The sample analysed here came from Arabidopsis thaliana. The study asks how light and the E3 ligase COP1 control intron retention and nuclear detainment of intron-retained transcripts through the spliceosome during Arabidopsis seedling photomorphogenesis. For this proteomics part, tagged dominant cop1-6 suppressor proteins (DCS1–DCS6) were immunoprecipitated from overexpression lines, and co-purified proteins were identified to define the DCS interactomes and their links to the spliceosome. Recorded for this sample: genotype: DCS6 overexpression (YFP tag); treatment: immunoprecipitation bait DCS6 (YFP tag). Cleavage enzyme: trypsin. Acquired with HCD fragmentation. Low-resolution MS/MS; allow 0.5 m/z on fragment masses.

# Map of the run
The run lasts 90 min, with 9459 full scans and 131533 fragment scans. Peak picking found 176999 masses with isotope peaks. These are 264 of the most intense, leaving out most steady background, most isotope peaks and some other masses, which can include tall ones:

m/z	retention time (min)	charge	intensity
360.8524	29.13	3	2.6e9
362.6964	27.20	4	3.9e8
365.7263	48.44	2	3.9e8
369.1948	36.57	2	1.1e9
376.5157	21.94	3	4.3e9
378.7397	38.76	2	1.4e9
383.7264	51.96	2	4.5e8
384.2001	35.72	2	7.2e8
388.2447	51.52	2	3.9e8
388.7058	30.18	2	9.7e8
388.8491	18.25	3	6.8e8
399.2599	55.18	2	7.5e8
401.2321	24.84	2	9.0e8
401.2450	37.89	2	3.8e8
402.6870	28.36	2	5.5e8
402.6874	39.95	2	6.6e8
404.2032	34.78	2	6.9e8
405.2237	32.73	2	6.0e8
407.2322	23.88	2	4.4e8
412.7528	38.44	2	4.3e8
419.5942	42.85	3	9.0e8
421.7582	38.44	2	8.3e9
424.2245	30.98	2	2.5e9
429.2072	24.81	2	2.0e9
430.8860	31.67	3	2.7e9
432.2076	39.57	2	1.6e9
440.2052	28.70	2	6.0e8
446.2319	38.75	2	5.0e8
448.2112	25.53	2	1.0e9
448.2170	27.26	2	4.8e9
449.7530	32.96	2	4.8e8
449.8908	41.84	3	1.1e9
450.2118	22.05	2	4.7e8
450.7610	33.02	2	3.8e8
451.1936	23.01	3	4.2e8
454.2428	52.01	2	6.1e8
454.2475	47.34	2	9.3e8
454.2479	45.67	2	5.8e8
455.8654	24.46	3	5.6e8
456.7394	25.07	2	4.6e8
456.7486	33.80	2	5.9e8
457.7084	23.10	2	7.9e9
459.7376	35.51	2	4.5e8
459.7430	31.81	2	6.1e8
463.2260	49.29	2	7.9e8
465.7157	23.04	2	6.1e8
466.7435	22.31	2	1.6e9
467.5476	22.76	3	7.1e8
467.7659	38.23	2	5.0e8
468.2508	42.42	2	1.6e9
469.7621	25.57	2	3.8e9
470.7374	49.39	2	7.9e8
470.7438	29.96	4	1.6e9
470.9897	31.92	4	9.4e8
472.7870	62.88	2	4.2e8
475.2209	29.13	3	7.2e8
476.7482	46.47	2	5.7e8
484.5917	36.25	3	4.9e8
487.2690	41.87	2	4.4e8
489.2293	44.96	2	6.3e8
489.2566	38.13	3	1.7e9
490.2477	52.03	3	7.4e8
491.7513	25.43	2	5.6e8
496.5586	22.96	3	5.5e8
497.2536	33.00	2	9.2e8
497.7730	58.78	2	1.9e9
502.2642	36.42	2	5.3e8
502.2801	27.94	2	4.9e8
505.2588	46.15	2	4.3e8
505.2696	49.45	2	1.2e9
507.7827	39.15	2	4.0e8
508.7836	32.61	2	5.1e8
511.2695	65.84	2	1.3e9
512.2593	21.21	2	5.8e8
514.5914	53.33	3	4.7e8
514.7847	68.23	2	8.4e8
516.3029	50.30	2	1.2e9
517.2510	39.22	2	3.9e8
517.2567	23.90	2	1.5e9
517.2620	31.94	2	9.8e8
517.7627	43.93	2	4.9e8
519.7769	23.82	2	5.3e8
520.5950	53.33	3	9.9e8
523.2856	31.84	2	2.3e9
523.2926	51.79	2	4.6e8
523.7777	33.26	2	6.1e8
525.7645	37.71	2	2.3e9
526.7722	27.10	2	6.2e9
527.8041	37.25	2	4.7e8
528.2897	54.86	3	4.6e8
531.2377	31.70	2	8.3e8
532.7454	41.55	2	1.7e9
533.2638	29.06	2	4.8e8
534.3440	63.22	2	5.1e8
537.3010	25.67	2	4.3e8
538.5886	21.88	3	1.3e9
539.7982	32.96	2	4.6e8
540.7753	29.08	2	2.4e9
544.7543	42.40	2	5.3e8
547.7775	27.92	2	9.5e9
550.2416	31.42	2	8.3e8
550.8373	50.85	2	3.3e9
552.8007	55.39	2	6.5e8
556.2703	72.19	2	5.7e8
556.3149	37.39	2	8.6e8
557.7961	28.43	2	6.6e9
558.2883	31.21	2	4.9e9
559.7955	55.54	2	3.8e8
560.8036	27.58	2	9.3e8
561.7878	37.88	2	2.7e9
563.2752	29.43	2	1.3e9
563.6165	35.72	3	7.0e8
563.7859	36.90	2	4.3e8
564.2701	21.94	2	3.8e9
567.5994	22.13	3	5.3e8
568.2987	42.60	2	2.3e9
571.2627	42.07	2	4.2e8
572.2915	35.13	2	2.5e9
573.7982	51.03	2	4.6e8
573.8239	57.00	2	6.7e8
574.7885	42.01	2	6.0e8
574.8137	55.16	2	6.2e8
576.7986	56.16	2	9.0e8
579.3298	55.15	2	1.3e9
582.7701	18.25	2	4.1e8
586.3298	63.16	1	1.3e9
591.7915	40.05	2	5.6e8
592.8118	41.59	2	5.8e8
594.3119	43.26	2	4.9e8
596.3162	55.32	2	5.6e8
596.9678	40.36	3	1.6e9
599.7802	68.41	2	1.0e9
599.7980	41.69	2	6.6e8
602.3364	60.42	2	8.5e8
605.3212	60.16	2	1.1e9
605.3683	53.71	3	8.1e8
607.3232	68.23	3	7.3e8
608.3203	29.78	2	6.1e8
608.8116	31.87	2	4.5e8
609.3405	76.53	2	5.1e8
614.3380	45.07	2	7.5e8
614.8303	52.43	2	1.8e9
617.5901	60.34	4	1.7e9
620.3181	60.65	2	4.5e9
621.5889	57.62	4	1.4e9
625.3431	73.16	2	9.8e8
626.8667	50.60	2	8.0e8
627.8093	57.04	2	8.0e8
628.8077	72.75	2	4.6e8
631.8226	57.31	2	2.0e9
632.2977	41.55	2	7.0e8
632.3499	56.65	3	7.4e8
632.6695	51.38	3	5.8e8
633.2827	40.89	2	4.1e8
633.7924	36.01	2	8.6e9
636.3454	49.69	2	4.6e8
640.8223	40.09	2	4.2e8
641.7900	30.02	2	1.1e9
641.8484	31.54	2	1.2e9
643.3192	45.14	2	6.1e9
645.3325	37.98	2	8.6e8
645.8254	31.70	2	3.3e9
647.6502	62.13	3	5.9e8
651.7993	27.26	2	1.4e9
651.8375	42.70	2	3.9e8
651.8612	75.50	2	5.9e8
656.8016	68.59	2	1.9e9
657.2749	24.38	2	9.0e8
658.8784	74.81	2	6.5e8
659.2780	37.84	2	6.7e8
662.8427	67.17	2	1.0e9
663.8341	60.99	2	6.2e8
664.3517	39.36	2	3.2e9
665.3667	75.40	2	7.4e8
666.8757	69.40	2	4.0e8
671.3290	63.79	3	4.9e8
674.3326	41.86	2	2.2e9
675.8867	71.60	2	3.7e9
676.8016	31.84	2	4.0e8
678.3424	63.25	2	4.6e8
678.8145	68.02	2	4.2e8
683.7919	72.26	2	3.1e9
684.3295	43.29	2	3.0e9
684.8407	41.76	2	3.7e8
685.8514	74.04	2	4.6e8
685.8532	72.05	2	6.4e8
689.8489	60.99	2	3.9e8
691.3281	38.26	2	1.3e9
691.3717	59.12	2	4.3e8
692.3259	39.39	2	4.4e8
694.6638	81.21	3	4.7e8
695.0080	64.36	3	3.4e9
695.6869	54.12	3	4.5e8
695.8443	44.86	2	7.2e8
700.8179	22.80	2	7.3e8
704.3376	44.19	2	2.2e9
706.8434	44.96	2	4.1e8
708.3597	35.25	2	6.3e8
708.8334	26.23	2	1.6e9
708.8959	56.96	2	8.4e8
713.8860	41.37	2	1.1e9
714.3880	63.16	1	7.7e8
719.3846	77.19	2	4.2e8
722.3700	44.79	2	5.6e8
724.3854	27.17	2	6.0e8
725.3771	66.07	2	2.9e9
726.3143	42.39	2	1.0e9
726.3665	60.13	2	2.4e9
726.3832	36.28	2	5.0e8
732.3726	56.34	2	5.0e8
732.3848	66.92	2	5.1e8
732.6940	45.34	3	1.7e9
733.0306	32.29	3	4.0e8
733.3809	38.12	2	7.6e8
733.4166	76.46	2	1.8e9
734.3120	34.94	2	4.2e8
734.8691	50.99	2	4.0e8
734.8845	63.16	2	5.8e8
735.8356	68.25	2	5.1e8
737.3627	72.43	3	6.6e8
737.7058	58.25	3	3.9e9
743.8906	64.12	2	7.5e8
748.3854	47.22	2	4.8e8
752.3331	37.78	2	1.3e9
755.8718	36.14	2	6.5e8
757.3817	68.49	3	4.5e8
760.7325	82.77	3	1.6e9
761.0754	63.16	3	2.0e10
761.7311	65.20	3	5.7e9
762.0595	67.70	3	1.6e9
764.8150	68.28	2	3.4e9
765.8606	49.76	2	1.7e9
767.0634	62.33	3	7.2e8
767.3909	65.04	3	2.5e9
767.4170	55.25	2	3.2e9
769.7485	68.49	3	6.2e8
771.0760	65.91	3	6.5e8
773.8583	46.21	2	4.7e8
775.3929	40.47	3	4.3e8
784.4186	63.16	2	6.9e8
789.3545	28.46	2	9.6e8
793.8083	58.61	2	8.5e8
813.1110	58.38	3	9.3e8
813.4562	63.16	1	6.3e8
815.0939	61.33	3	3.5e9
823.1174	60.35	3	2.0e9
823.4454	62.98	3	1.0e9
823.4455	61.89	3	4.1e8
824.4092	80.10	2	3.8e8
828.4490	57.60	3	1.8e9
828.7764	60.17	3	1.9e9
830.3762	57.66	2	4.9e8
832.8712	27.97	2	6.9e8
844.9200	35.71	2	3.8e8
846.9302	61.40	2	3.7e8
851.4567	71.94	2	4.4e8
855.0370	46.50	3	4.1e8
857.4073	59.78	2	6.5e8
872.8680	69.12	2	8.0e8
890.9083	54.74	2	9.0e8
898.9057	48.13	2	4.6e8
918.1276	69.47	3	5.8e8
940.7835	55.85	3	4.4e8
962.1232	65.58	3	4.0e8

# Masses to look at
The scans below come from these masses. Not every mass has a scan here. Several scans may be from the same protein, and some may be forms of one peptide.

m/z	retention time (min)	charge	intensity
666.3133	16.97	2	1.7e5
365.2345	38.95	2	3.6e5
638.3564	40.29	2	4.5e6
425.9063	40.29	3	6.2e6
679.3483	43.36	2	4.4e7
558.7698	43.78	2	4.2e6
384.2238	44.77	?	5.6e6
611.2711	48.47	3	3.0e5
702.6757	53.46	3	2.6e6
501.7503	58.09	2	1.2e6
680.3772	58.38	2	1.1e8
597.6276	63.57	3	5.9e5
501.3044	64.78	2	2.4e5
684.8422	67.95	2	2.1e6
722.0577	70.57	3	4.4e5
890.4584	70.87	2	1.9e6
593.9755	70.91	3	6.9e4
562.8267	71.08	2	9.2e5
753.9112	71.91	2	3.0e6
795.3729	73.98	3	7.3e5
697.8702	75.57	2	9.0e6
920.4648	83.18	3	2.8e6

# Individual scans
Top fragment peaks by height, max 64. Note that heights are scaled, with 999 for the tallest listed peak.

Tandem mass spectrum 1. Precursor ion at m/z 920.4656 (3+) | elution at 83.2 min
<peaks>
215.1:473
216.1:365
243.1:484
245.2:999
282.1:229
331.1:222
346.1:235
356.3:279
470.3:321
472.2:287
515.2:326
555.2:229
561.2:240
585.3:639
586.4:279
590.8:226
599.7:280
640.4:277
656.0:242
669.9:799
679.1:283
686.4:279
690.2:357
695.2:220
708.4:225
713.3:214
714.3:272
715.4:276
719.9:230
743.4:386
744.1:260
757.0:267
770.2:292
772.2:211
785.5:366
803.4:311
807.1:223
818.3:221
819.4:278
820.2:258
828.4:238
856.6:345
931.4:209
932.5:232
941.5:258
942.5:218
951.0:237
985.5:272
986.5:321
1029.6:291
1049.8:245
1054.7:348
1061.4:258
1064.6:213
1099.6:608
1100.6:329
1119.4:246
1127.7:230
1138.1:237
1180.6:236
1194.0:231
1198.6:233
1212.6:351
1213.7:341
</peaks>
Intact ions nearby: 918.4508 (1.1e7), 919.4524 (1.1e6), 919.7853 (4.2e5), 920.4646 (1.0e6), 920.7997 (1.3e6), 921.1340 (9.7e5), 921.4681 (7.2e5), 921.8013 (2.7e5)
Interpretation: ASPTTGDIKDILGSVGAETEDSQIELL - 0.90
Peak annotations:
245.2,y2
669.9,b14-H2O²⁺
1099.6,b11
743.4,b8
1212.6,b12
1100.6,b11 M+1
515.2,b6
986.5,b10
1029.6,b21²⁺ or y9-H2O
679.1,b14²⁺
356.3,y3-H2O
715.4,a8
757.0,b16²⁺

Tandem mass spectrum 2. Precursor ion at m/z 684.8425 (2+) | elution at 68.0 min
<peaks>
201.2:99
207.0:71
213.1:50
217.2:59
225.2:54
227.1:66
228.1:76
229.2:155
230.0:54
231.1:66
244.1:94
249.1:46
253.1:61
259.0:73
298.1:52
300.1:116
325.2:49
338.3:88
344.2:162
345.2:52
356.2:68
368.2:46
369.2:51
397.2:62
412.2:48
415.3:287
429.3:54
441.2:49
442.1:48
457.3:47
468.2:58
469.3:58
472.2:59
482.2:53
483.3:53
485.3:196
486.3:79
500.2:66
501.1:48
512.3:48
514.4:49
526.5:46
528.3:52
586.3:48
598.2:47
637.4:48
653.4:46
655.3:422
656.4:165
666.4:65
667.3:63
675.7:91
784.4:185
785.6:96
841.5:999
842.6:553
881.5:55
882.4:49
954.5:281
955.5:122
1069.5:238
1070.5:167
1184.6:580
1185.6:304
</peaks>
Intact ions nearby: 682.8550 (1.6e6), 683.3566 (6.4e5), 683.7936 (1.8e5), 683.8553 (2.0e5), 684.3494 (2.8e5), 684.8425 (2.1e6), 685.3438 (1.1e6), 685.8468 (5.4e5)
Interpretation: ALDDLGEGIFYR - 0.99
Peak annotations:
841.5,y7
1184.6,y10
842.6,y7 M+1
655.3,y5
1185.6,y10 M+1
415.3,b4
954.5,y8
1069.5,y9
485.3,y3
784.4,y6
1070.5,y9 M+1
656.4,y5 M+1
955.5,y8 M+1
300.1,b3
785.6,y6 M+1
675.7,parent-H2O²⁺
338.3,y2
486.3,y3 M+1
500.2,a5
397.2,b4-H2O
468.2,y3-NH3
528.3,b5
637.4,y5-H2O
598.2,y4

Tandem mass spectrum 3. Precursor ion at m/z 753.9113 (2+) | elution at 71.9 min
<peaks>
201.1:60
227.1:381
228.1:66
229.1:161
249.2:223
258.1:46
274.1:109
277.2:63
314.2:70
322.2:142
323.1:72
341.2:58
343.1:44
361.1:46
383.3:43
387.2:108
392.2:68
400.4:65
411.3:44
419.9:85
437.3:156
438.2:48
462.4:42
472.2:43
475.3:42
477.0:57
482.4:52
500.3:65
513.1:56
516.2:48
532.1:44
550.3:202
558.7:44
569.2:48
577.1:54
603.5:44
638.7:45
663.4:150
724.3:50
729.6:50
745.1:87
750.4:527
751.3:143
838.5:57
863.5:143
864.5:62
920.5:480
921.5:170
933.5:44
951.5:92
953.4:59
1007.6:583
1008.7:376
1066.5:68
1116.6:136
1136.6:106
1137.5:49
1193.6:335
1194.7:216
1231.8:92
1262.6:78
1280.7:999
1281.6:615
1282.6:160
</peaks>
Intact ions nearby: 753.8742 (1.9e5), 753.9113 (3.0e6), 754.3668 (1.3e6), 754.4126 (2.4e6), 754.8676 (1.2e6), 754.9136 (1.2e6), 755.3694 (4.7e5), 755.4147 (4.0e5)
Interpretation: LLSGESGISLIDRF - 0.99
Peak annotations:
1280.7,y12
1281.6,y12 M+1
1007.6,y9
750.4,y6
920.5,y8
227.1,b2
1008.7,y9 M+1
1193.6,y11
1194.7,y11 M+1
550.3,y4
921.5,y8 M+1
437.3,y3
663.4,y5
863.5,y7
751.3,y6 M+1
322.2,y2
1136.6,y10
745.1,parent-H2O²⁺
1262.6,y12-H2O
314.2,b3
500.3,b5
864.5,y7 M+1
482.4,b5-H2O
1137.5,y10 M+1
438.2,y3 M+1

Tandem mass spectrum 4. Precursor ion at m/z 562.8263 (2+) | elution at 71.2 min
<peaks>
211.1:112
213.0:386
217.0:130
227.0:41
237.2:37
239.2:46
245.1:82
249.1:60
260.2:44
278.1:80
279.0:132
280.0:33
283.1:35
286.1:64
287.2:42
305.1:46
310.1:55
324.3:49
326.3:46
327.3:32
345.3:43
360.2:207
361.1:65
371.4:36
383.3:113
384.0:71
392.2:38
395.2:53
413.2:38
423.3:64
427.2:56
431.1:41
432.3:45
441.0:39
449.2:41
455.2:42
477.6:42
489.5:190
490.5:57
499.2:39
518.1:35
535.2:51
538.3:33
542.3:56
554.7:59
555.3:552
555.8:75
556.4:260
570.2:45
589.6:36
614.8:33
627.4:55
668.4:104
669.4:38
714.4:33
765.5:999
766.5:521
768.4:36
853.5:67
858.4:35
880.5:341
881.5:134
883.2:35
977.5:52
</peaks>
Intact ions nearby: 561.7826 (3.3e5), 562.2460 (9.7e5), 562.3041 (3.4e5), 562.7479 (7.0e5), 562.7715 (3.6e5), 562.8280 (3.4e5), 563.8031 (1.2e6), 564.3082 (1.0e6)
Interpretation: FPDPLPILGR - 0.99
Peak annotations:
765.5,y7
555.3,y5
766.5,y7 M+1
880.5,y8
360.2,b3
489.5,y9²⁺
881.5,y8 M+1
217.0,a2
383.3,y7²⁺
668.4,y6
245.1,b2
278.1,y5²⁺
361.1,b3 M+1
542.3,a5
977.5,y9
570.2,b5
345.3,y3
669.4,y6 M+1
538.3,y5-NH3

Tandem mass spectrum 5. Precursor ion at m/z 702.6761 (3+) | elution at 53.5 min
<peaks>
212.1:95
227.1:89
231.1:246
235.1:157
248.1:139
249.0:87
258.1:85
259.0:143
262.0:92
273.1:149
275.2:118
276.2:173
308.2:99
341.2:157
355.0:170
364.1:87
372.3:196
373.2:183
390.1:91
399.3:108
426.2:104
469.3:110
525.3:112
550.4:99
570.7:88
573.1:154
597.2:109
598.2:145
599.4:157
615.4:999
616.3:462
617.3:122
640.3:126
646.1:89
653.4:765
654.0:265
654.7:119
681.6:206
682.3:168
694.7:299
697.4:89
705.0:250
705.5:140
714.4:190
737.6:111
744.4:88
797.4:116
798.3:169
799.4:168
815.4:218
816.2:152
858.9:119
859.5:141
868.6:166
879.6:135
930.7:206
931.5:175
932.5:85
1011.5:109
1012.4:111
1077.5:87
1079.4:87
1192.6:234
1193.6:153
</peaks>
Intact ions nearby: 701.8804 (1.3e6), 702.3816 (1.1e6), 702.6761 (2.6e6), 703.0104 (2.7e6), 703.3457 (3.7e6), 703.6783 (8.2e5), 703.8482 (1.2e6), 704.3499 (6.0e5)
Interpretation: QFNPEQAVDFDTVPNEKK - 0.99
Peak annotations:
615.4,y5
1192.6,y10
815.4,b7
930.7,y8
714.4,y6
276.2,b2
1193.6,y10 M+1
248.1,a2
858.9,y15²⁺
275.2,y2
797.4,y7-H2O or b7-H2O
469.3,b4-H2O
1011.5,b9-H2O
308.2,y5²⁺
390.1,b3
744.4,b6
258.1,b2-H2O or y2-NH3

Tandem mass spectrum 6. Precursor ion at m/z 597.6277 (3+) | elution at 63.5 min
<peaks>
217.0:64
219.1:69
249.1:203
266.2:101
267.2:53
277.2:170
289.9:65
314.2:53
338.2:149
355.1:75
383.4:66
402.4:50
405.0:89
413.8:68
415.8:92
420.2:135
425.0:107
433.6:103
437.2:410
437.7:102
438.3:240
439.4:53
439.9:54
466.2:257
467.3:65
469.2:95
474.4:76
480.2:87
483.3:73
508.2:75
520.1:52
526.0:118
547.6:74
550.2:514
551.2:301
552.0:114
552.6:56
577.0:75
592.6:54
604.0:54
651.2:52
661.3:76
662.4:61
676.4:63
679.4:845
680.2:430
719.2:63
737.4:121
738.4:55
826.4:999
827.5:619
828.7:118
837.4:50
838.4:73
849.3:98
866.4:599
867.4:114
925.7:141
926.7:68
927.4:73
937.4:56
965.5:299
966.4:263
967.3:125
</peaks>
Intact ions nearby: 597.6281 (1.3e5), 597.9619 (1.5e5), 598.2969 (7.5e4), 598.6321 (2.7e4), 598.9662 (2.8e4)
Interpretation: SIHQPSSEVFELFDR - 0.99
Peak annotations:
826.4,y6
679.4,y5
827.5,y6 M+1
866.4,b8
550.2,y4
680.2,y5 M+1
437.2,y3
965.5,b9
466.2,b4
338.2,b3
420.2,y3-NH3
737.4,b7
867.4,b8 M+1
433.6,b8²⁺
849.3,b8-NH3
661.3,y5-H2O
483.3,b9²⁺
219.1,y3²⁺
413.8,y6²⁺
467.3,b4 M+1
738.4,b7 M+1

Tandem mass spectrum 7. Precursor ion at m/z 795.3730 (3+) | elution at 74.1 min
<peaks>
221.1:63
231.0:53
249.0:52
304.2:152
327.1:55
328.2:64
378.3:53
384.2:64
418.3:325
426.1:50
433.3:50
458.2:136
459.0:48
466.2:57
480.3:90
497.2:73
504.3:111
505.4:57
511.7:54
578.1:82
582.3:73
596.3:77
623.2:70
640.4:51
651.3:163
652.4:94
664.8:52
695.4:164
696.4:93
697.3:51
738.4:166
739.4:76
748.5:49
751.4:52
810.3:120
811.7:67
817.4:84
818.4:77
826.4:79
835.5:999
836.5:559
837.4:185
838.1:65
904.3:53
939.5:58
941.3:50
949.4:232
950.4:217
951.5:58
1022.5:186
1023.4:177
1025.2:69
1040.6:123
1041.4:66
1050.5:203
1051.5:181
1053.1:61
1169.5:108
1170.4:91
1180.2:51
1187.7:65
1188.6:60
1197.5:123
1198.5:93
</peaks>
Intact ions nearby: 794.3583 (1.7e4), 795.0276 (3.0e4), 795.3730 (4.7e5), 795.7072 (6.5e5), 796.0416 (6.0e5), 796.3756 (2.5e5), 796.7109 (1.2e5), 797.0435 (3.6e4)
Interpretation: LGPNDVVDETFFTNPSFAEER - 0.99
Peak annotations:
835.5,y7
836.5,y7 M+1
418.3,y7²⁺
949.4,y8
1050.5,y9
1022.5,b10-H2O
738.4,y6
695.4,b7
651.3,y5
304.2,y2
1040.6,b10
1197.5,y10
810.3,b8
504.3,y4
1169.5,b11-H2O
696.4,b7 M+1
1198.5,y10 M+1
1170.4,b11-H2O M+1
480.3,b5-NH3
817.4,y7-H2O
596.3,b6
739.4,y6 M+1
497.2,b5
1041.4,b10 M+1
1187.7,b11
1188.6,b11 M+1
939.5,b9
433.3,y3

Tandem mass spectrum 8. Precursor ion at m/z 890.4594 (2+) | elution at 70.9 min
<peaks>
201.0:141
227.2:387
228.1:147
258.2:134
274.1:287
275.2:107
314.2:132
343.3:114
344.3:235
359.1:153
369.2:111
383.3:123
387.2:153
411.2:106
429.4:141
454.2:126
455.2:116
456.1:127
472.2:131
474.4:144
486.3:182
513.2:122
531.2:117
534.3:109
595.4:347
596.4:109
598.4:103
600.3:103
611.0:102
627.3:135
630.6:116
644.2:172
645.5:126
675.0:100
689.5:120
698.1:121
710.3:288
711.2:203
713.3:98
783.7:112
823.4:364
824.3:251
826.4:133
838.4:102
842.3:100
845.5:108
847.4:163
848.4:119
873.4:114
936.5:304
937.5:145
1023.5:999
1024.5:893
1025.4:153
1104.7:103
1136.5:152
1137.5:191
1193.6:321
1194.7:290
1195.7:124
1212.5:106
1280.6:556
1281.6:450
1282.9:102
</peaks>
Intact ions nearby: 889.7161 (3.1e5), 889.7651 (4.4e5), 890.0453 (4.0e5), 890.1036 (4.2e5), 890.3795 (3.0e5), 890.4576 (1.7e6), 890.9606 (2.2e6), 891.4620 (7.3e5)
Relative to scan 3, this peptide measures about 273.10 Da heavier. The peaks in common include scan 3's b2 and b3. Moved by the same mass: scan 3's y2 to 595.4 (y5 here), y3 to 710.3 (y6 here), y4 to 823.4 (y7 here), y5 to 936.5 (y8 here), y6 to 1023.5 (y9 here).
Interpretation: LLSGESGISLIDRFDAS - 0.99
Peak annotations:
1023.5,y9
1280.6,y12
1281.6,y12 M+1
227.2,b2
823.4,y7
595.4,y5
1193.6,y11
936.5,y8
1194.7,y11 M+1
710.3,y6
274.1,y3-H2O
644.2,b7
1136.5,y10
937.5,y8 M+1
826.4,b9-H2O
314.2,b3
472.2,a5
343.3,a4
596.4,y5 M+1

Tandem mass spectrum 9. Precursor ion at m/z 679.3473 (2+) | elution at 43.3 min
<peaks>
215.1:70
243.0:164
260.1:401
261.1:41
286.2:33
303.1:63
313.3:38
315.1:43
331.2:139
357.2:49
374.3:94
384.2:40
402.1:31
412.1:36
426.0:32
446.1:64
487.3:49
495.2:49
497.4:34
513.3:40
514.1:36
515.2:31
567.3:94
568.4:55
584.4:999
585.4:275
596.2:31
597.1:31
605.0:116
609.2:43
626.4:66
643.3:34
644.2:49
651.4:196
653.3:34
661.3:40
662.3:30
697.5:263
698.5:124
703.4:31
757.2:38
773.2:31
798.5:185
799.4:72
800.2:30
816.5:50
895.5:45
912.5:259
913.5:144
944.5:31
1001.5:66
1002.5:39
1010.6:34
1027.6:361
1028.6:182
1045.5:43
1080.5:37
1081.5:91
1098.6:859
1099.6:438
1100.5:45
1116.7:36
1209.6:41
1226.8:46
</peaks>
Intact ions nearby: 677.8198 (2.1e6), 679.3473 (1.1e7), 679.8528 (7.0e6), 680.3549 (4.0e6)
Interpretation: MQADNTLPLAQR - 0.99
Peak annotations:
584.4,y5
1098.6,y10
1099.6,y10 M+1
260.1,b2
1027.6,y9
585.4,y5 M+1
697.5,y6
912.5,y8
798.5,y7
1028.6,y9 M+1
243.0,b2-NH3
913.5,y8 M+1
331.2,b3
698.5,y6 M+1
605.0,y11-H2O²⁺
374.3,y3
567.3,y5-NH3
1081.5,y10-NH3
799.4,y7 M+1
446.1,b4
487.3,y4
644.2,b6-NH3
357.2,y3-NH3
1226.8,y11
895.5,y8-NH3
1209.6,y11-NH3
661.3,b6
1080.5,y10-H2O
643.3,b6-H2O
1010.6,y9-NH3
286.2,y2-NH3

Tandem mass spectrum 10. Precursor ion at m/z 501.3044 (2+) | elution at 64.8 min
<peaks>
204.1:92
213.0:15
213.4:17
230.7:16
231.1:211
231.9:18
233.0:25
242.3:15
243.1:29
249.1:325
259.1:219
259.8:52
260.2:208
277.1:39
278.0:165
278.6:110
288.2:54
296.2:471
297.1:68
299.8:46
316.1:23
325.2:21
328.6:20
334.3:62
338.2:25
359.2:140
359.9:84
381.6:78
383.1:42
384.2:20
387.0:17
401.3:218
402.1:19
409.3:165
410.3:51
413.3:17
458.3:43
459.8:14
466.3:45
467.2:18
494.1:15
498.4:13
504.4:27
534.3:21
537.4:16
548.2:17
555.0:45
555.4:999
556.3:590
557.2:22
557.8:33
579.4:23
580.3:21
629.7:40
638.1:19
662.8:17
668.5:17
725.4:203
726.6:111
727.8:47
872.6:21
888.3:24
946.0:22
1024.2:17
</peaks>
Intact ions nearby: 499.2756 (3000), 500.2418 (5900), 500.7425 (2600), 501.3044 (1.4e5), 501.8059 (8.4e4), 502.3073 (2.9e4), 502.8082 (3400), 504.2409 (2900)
Interpretation: EFGIPVVIK - 0.99
Peak annotations:
555.4,y5
249.1,a2
259.1,b2-H2O
725.4,y7
278.0,y5²⁺
359.2,y3
726.6,y7 M+1
458.3,y4
277.1,b2
243.1,y2-NH3
316.1,b3-H2O
872.6,y8

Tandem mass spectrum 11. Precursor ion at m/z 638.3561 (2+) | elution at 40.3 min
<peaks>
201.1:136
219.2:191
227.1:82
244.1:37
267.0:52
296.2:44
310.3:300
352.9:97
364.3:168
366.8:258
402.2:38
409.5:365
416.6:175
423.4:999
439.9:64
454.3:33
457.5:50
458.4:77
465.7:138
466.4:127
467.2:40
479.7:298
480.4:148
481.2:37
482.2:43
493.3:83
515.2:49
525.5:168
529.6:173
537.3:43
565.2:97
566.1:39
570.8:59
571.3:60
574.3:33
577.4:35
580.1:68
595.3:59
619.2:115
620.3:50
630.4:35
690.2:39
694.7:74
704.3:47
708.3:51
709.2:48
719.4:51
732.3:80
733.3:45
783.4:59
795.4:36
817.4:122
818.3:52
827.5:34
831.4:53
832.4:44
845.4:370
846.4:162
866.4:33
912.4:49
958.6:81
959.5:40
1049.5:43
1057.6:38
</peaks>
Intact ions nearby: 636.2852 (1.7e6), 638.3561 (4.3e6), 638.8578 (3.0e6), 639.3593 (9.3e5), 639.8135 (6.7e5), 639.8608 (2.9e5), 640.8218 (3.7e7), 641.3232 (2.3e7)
Interpretation: LLHEASGHIVTV - 0.99
Peak annotations:
423.4,b8²⁺
845.4,b8
219.2,y2
529.6,b10²⁺
525.5,y10²⁺
364.3,b3
846.4,b8 M+1
201.1,y2-H2O
817.4,a8
493.3,b4
227.1,b2
958.6,b9
783.4,y8
708.3,b7
1049.5,y10
959.5,b9 M+1
1057.6,b10
827.5,b8-H2O

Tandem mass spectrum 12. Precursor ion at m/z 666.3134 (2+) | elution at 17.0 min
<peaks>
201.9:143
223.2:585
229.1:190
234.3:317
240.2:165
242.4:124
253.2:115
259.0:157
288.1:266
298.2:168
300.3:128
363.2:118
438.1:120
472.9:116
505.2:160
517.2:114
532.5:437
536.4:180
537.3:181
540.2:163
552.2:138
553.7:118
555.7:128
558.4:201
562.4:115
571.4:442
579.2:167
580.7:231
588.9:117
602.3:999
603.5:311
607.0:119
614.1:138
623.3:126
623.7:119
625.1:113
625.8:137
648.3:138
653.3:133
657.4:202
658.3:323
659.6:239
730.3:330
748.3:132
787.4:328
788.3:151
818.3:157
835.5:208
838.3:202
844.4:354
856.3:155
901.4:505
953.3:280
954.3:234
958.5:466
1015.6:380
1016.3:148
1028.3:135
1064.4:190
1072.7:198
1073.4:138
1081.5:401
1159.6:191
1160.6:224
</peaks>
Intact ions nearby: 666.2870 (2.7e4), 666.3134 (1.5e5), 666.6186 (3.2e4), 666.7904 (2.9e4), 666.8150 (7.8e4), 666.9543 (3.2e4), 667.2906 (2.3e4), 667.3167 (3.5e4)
Interpretation: ATSGGGGGGGAPAAESK - 0.99
Peak annotations:
602.3,y6 or b9
901.4,y11
958.5,y12
1015.6,y13
844.4,y10
730.3,y8 or b11
787.4,y9
234.3,y2
657.4,parent-H2O²⁺
1072.7,y14
1159.6,y15
505.2,y5
788.3,y9 M+1
363.2,y3

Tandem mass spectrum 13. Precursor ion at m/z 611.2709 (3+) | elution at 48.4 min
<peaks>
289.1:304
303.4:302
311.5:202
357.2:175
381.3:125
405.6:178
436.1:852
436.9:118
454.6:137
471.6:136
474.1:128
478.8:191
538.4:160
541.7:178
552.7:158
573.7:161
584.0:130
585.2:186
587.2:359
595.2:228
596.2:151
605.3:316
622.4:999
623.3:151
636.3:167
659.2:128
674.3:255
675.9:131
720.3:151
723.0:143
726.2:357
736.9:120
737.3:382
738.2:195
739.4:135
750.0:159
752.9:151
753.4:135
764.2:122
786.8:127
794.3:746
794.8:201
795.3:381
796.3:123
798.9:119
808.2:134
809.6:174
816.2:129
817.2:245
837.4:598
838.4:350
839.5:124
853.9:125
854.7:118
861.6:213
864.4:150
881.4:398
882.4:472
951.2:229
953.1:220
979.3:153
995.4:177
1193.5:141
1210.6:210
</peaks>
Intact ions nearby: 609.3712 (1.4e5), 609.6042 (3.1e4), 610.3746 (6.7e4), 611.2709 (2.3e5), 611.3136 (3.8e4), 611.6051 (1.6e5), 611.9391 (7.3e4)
Interpretation: SLDRDSYNSGDWFNR - 0.99
Peak annotations:
622.4,y4
436.1,y3
794.3,y6
837.4,b7
881.4,y7
737.3,y5
587.2,b5
838.4,b7 M+1
605.3,parent-H2O³⁺
289.1,y2
674.3,b6
951.2,b8
1210.6,b11
738.2,y5 M+1
995.4,y8
720.3,y5-NH3
816.2,y13²⁺

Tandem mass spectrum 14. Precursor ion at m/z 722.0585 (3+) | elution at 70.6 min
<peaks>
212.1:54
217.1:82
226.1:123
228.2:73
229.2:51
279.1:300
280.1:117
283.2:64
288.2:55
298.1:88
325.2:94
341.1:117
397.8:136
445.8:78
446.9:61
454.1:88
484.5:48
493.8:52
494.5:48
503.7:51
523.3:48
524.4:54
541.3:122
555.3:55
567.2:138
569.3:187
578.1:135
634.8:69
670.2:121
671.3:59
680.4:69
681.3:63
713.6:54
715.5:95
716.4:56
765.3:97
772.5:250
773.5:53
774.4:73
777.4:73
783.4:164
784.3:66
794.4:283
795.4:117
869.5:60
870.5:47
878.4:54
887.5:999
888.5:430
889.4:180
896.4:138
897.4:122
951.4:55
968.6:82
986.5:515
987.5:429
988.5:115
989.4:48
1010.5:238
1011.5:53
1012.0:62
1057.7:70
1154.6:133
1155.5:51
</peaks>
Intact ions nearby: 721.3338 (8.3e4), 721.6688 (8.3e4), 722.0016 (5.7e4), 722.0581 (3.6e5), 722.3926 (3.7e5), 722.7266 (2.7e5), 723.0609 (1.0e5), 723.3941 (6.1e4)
Interpretation: TDPQVELINPAVN[Deamidated]GTINVLR - 0.90 / TDPQVELINPAVNGTIN[Deamidated]VLR - 0.05
The site of the modification is ambiguous.
Peak annotations for the first candidate:
887.5,y8
986.5,y9
888.5,y8 M+1
772.5,y7
1010.5,b9
569.3,y11-NH3²⁺ or y11-H2O²⁺
783.4,b7
896.4,b8
578.1,y11²⁺
1154.6,y11
541.3,b5
670.2,b6
765.3,b7-H2O
715.5,y6
217.1,b2
968.6,y9-H2O
1057.7,y10
634.8,y12²⁺
784.3,b7 M+1
869.5,y8-H2O
671.3,b6 M+1
716.4,y6 M+1
288.2,y2
878.4,b8-H2O
773.5,y7 M+1
1011.5,b9 M+1
493.8,y9²⁺
1155.5,y11 M+1
523.3,b5-H2O

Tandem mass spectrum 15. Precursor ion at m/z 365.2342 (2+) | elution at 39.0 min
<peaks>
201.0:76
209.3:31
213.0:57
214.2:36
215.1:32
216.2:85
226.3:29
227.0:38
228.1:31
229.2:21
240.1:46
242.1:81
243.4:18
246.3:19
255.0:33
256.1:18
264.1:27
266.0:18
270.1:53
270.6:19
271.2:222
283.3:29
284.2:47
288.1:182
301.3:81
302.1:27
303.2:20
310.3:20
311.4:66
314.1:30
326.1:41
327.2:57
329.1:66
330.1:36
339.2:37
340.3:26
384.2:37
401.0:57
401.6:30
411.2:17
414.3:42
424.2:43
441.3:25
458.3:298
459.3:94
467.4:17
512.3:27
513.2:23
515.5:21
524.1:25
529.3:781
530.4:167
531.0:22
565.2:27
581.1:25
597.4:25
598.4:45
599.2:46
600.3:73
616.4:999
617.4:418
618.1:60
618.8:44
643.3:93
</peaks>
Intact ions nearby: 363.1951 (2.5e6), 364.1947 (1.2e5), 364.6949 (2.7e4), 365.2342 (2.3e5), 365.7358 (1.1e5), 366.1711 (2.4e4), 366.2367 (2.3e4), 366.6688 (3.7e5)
Interpretation: LSAGLLR - 0.75 / LSAGILR - 0.25
These differ only by I and L, which have the same mass.
Peak annotations for the first candidate:
616.4,y6
529.3,y5
617.4,y6 M+1
458.3,y4
271.2,y2-NH3
288.1,y2
530.4,y5 M+1
459.3,y4 M+1
201.0,b2
329.1,b4
424.2,b5-H2O

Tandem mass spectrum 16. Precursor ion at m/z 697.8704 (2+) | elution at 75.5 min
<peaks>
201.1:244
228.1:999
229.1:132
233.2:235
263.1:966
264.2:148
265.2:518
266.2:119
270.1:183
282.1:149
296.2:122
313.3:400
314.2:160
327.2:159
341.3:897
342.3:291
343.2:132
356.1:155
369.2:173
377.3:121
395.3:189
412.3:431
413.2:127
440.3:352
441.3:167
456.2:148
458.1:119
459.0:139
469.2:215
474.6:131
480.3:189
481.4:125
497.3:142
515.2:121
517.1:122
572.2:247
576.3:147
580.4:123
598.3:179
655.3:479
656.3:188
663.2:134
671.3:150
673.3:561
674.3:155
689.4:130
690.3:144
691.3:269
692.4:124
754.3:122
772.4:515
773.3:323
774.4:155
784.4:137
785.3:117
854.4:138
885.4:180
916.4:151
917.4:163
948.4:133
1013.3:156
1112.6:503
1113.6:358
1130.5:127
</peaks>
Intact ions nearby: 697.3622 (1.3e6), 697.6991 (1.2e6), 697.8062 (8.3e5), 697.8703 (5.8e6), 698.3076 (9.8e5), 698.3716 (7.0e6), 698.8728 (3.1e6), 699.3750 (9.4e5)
Interpretation: AGVLVGTGM[Oxidation]GGLTVF - 0.99
Peak annotations:
228.1,b3
341.3,b4
265.2,y2
1112.6,b13-H2O
655.3,b8
313.3,a4
1113.6,b13-H2O M+1
440.3,b5
656.3,b8 M+1
598.3,b7
916.4,b11
497.3,b6
784.4,b9-H2O
1130.5,b13
580.4,b7-H2O

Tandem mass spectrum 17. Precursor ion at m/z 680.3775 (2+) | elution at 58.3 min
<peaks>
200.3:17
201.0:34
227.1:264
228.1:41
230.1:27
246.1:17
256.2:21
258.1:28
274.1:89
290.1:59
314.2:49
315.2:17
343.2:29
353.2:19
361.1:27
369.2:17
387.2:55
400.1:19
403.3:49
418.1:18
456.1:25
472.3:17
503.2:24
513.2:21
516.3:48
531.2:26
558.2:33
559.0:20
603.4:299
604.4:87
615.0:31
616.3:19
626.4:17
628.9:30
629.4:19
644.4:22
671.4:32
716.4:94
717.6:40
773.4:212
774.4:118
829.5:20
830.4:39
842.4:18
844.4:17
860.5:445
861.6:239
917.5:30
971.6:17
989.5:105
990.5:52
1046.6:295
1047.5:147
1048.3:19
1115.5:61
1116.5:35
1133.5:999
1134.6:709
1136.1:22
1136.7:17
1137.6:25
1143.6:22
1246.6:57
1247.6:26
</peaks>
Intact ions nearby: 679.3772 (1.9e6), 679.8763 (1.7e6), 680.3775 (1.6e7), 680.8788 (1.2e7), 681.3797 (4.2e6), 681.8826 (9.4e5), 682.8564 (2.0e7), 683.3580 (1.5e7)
Against scan 3, the neutral mass is about 147.07 Da lighter. Shared peaks include that scan's b2 and b3. Moved by the same mass: scan 3's y3 to 290.1 (y2 here), y4 to 403.3 (y3 here), y5 to 516.3 (y4 here), y6 to 603.4 (y5 here), y7 to 716.4 (y6 here).
Interpretation: LLSGESGISLIDR - 0.99
Peak annotations:
1133.5,y11
1134.6,y11 M+1
860.5,y8
603.4,y5
1046.6,y10
227.1,b2
861.6,y8 M+1
773.4,y7
1047.5,y10 M+1
774.4,y7 M+1
989.5,y9
716.4,y6
604.4,y5 M+1
1115.5,y11-H2O
290.1,y2
1246.6,y12
387.2,y7²⁺
990.5,y9 M+1
314.2,b3
403.3,y3
516.3,y4
717.6,y6 M+1
671.4,parent-H2O²⁺
343.2,a4
1247.6,y12 M+1
644.4,b7
353.2,b4-H2O

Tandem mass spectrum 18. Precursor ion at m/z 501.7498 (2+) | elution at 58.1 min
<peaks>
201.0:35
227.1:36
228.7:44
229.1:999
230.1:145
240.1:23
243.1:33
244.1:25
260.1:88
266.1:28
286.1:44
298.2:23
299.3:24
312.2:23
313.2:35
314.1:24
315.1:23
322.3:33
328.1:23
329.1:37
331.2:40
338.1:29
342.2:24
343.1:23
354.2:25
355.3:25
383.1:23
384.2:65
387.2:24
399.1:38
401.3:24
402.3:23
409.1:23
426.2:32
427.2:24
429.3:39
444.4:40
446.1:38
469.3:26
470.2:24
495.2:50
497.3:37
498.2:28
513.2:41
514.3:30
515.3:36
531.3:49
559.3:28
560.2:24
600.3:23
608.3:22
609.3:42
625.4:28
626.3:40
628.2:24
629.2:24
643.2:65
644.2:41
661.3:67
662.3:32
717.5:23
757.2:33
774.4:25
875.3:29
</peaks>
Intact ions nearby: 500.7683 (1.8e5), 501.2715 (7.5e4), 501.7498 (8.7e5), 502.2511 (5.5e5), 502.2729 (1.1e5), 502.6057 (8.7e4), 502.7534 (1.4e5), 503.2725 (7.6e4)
Relative to scan 9, this peptide measures about 355.20 Da lighter. Recurring here: that scan's b2, b3, b4 and b6. Shifted by that mass: that scan's y5 to 229.1 (y2 here), y6 to 342.2 (y3 here).
Interpretation: MQADNTLPL - 0.99
Peak annotations:
229.1,y2
260.1,b2
661.3,b6
643.2,b6-H2O
331.2,b3
446.1,b4
313.2,b3-H2O
243.1,b2-NH3
662.3,b6 M+1
774.4,b7
342.2,y3

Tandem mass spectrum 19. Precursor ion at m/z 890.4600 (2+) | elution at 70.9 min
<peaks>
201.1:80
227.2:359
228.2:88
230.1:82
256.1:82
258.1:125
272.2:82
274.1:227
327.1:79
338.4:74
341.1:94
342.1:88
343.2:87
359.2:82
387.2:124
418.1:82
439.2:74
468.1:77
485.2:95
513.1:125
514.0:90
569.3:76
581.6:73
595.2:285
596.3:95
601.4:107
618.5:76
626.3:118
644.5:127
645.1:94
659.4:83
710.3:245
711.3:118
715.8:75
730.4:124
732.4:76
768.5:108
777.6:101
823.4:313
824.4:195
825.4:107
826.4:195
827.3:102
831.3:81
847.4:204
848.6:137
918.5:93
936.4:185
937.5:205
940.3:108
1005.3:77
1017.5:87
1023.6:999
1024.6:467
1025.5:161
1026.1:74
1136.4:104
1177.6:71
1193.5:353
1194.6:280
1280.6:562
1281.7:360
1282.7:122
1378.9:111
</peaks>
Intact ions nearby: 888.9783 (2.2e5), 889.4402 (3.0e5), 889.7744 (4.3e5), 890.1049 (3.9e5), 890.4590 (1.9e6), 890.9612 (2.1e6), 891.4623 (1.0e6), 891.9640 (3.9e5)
The same precursor as scan 8 and at about the same time. The peaks in common include scan 8's y5, y6, y7, y8, y9, y10, y11 and y12.
Interpretation: LLSGESGISLIDRFDAS - 0.99
Peak annotations:
1023.6,y9
1280.6,y12
1024.6,y9 M+1
1281.7,y12 M+1
227.2,b2
1193.5,y11
823.4,y7
595.2,y5
1194.6,y11 M+1
710.3,y6
274.1,y3-H2O
824.4,y7 M+1
826.4,b9-H2O
936.4,y8
644.5,b7
711.3,y6 M+1
626.3,b7-H2O
1136.4,y10
827.3,b9-H2O M+1
777.6,y15²⁺
596.3,y5 M+1
569.3,b6-H2O
439.2,y4

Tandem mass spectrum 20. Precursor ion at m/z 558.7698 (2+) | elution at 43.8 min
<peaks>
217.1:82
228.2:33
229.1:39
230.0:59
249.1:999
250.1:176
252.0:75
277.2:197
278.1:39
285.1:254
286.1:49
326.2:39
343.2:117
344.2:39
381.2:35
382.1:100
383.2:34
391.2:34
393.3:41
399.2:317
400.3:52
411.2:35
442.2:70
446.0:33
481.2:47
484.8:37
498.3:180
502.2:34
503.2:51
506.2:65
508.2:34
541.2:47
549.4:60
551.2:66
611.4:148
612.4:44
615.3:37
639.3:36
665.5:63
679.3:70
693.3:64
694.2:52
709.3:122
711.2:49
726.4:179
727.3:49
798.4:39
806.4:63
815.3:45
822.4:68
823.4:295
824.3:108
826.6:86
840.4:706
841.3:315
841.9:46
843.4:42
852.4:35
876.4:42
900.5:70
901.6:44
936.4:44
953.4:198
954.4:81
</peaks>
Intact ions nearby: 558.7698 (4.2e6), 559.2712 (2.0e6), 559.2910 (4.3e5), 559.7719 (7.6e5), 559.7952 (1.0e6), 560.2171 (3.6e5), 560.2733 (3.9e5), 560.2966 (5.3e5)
Interpretation: YLNDLVNHE - 0.99
Peak annotations:
249.1,a2
840.4,y7
399.2,y3
841.3,y7 M+1
823.4,y7-NH3
285.1,y2
953.4,y8
277.2,b2
498.3,y4
726.4,y6
611.4,y5
709.3,y6-NH3
824.3,y7-NH3 M+1
382.1,y3-NH3
954.4,y8 M+1
822.4,y7-H2O
506.2,b4
400.3,y3 M+1
727.3,y6 M+1
481.2,y4-NH3
815.3,b7-NH3
612.4,y5 M+1
936.4,y8-NH3
381.2,y3-H2O
383.2,y3-NH3 M+1
391.2,b3

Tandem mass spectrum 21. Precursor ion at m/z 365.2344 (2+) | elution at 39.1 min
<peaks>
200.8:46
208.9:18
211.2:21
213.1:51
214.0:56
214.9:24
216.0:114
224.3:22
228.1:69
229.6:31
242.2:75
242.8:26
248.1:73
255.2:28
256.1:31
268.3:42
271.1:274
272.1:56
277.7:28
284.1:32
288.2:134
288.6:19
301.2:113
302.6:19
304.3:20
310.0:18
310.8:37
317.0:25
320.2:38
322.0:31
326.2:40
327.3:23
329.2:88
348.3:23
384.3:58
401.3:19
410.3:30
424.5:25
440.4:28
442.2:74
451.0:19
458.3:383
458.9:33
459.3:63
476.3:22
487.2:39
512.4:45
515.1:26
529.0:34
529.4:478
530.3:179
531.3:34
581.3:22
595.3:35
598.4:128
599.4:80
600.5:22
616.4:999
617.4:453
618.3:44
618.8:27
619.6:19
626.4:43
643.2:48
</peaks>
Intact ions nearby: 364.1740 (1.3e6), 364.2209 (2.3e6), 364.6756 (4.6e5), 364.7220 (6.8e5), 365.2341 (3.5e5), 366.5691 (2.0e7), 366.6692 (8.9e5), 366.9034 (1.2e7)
Interpretation: LSAGLLR - 0.75 / LSAGILR - 0.25
These differ only by I and L, which have the same mass.
Peak annotations for the first candidate:
616.4,y6
529.4,y5
617.4,y6 M+1
458.3,y4
271.1,y2-NH3
530.3,y5 M+1
288.2,y2
598.4,y6-H2O
301.2,a4
329.2,b4
442.2,b5
401.3,y3

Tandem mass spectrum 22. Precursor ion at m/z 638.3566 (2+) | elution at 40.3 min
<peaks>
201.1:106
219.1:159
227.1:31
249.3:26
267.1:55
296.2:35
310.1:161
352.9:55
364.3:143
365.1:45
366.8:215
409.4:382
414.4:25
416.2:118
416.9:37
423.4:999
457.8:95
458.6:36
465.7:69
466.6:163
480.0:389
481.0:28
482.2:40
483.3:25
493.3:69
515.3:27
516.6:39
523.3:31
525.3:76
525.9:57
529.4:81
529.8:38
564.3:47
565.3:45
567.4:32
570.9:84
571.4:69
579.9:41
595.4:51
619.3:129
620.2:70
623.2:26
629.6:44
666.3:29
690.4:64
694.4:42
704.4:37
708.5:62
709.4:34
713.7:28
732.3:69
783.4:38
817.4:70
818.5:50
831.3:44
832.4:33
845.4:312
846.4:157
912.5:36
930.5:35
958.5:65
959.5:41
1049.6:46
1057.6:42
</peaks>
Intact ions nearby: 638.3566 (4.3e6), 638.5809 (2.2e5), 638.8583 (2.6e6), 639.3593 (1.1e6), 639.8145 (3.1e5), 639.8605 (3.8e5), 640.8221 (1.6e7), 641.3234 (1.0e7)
The same precursor as scan 11 and at about the same time. Recurring here: that scan's b8²⁺, b9, b10, b10²⁺, y2, y8, y10 and y10²⁺.
Interpretation: LLHEASGHIVTV - 0.99
Peak annotations:
423.4,b8²⁺
480.0,b9²⁺
845.4,b8
219.1,y2
846.4,b8 M+1
364.3,b3
201.1,y2-H2O
570.9,b11-H2O²⁺
529.4,b10²⁺
525.3,y10²⁺
817.4,a8
493.3,b4
958.5,b9
690.4,b7-H2O
708.5,b7
564.3,b5
1049.6,y10
365.1,b3 M+1
1057.6,b10
694.4,y7-H2O
959.5,b9 M+1
783.4,y8
912.5,y9
930.5,a9
709.4,b7 M+1
227.1,b2

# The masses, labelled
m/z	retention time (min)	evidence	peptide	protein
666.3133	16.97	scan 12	ATSGGGGGGGAPAAESK	hypothetical protein (A0A5S9X1S0)
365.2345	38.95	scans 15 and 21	LSAGLLR (I or L uncertain)	DTC (or a close relative)
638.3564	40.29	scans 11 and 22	LLHEASGHIVTV	SMD3B
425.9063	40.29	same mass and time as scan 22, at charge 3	LLHEASGHIVTV	SMD3B
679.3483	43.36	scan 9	MQADNTLPLAQR	DTC
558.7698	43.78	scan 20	YLNDLVNHE	matK
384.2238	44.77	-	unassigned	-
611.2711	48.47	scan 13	SLDRDSYNSGDWFNR	PU1
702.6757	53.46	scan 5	QFNPEQAVDFDTVPNEKK	KAS1
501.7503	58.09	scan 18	MQADNTLPL	DTC
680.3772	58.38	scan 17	LLSGESGISLIDR	KAS1
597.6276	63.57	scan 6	SIHQPSSEVFELFDR	ABCG11
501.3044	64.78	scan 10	EFGIPVVIK	Pre-mRNA-processing factor 17 (Q9XIJ3)
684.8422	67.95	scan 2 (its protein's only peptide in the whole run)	ALDDLGEGIFYR	Uncharacterized protein (A0A654FX26) (rests on one peptide)
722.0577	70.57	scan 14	TDPQVELINPAVN[Deamidated]GTINVLR (site uncertain)	hypothetical protein (A0A7G2DRW8)
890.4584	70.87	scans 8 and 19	LLSGESGISLIDRFDAS	KAS1
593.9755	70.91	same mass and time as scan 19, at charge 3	LLSGESGISLIDRFDAS	KAS1
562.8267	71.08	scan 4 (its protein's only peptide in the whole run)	FPDPLPILGR	F26G16.16 (rests on one peptide)
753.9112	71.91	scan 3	LLSGESGISLIDRF	KAS1
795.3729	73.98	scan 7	LGPNDVVDETFFTNPSFAEER	hypothetical protein (A0A7G2DRW8)
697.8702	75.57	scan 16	AGVLVGTGM[Oxidation]GGLTVF	KAS1
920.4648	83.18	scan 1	ASPTTGDIKDILGSVGAETEDSQIELL	hypothetical protein (A0A5S9X1S0)

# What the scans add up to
- Scans 1 and 12: 2 peptides of hypothetical protein (AT9943_LOCUS7855, A0A5S9X1S0). These scans cover residues 78-94 and 187-213 of its 286 residues.
- Scans 3, 5, 8, 16, 17 and 19: 5 peptides of 3-oxoacyl-[acyl-carrier-protein] synthase I, chloroplastic (KAS1, P52410). These scans cover residues 85-101, 161-175 and 428-445 of its 473 residues.
- Scans 7 and 14: 2 peptides of hypothetical protein (AT9943_LOCUS776, A0A7G2DRW8). These scans cover residues 94-113 and 140-160 of its 600 residues.
- Scans 9, 15, 18 and 21: 3 peptides of Mitochondrial dicarboxylate/tricarboxylate transporter DTC (DTC, Q9C5M0). These scans cover residues 69-75 and 133-144 of its 298 residues. 1 of the peptides could also come from a close relative.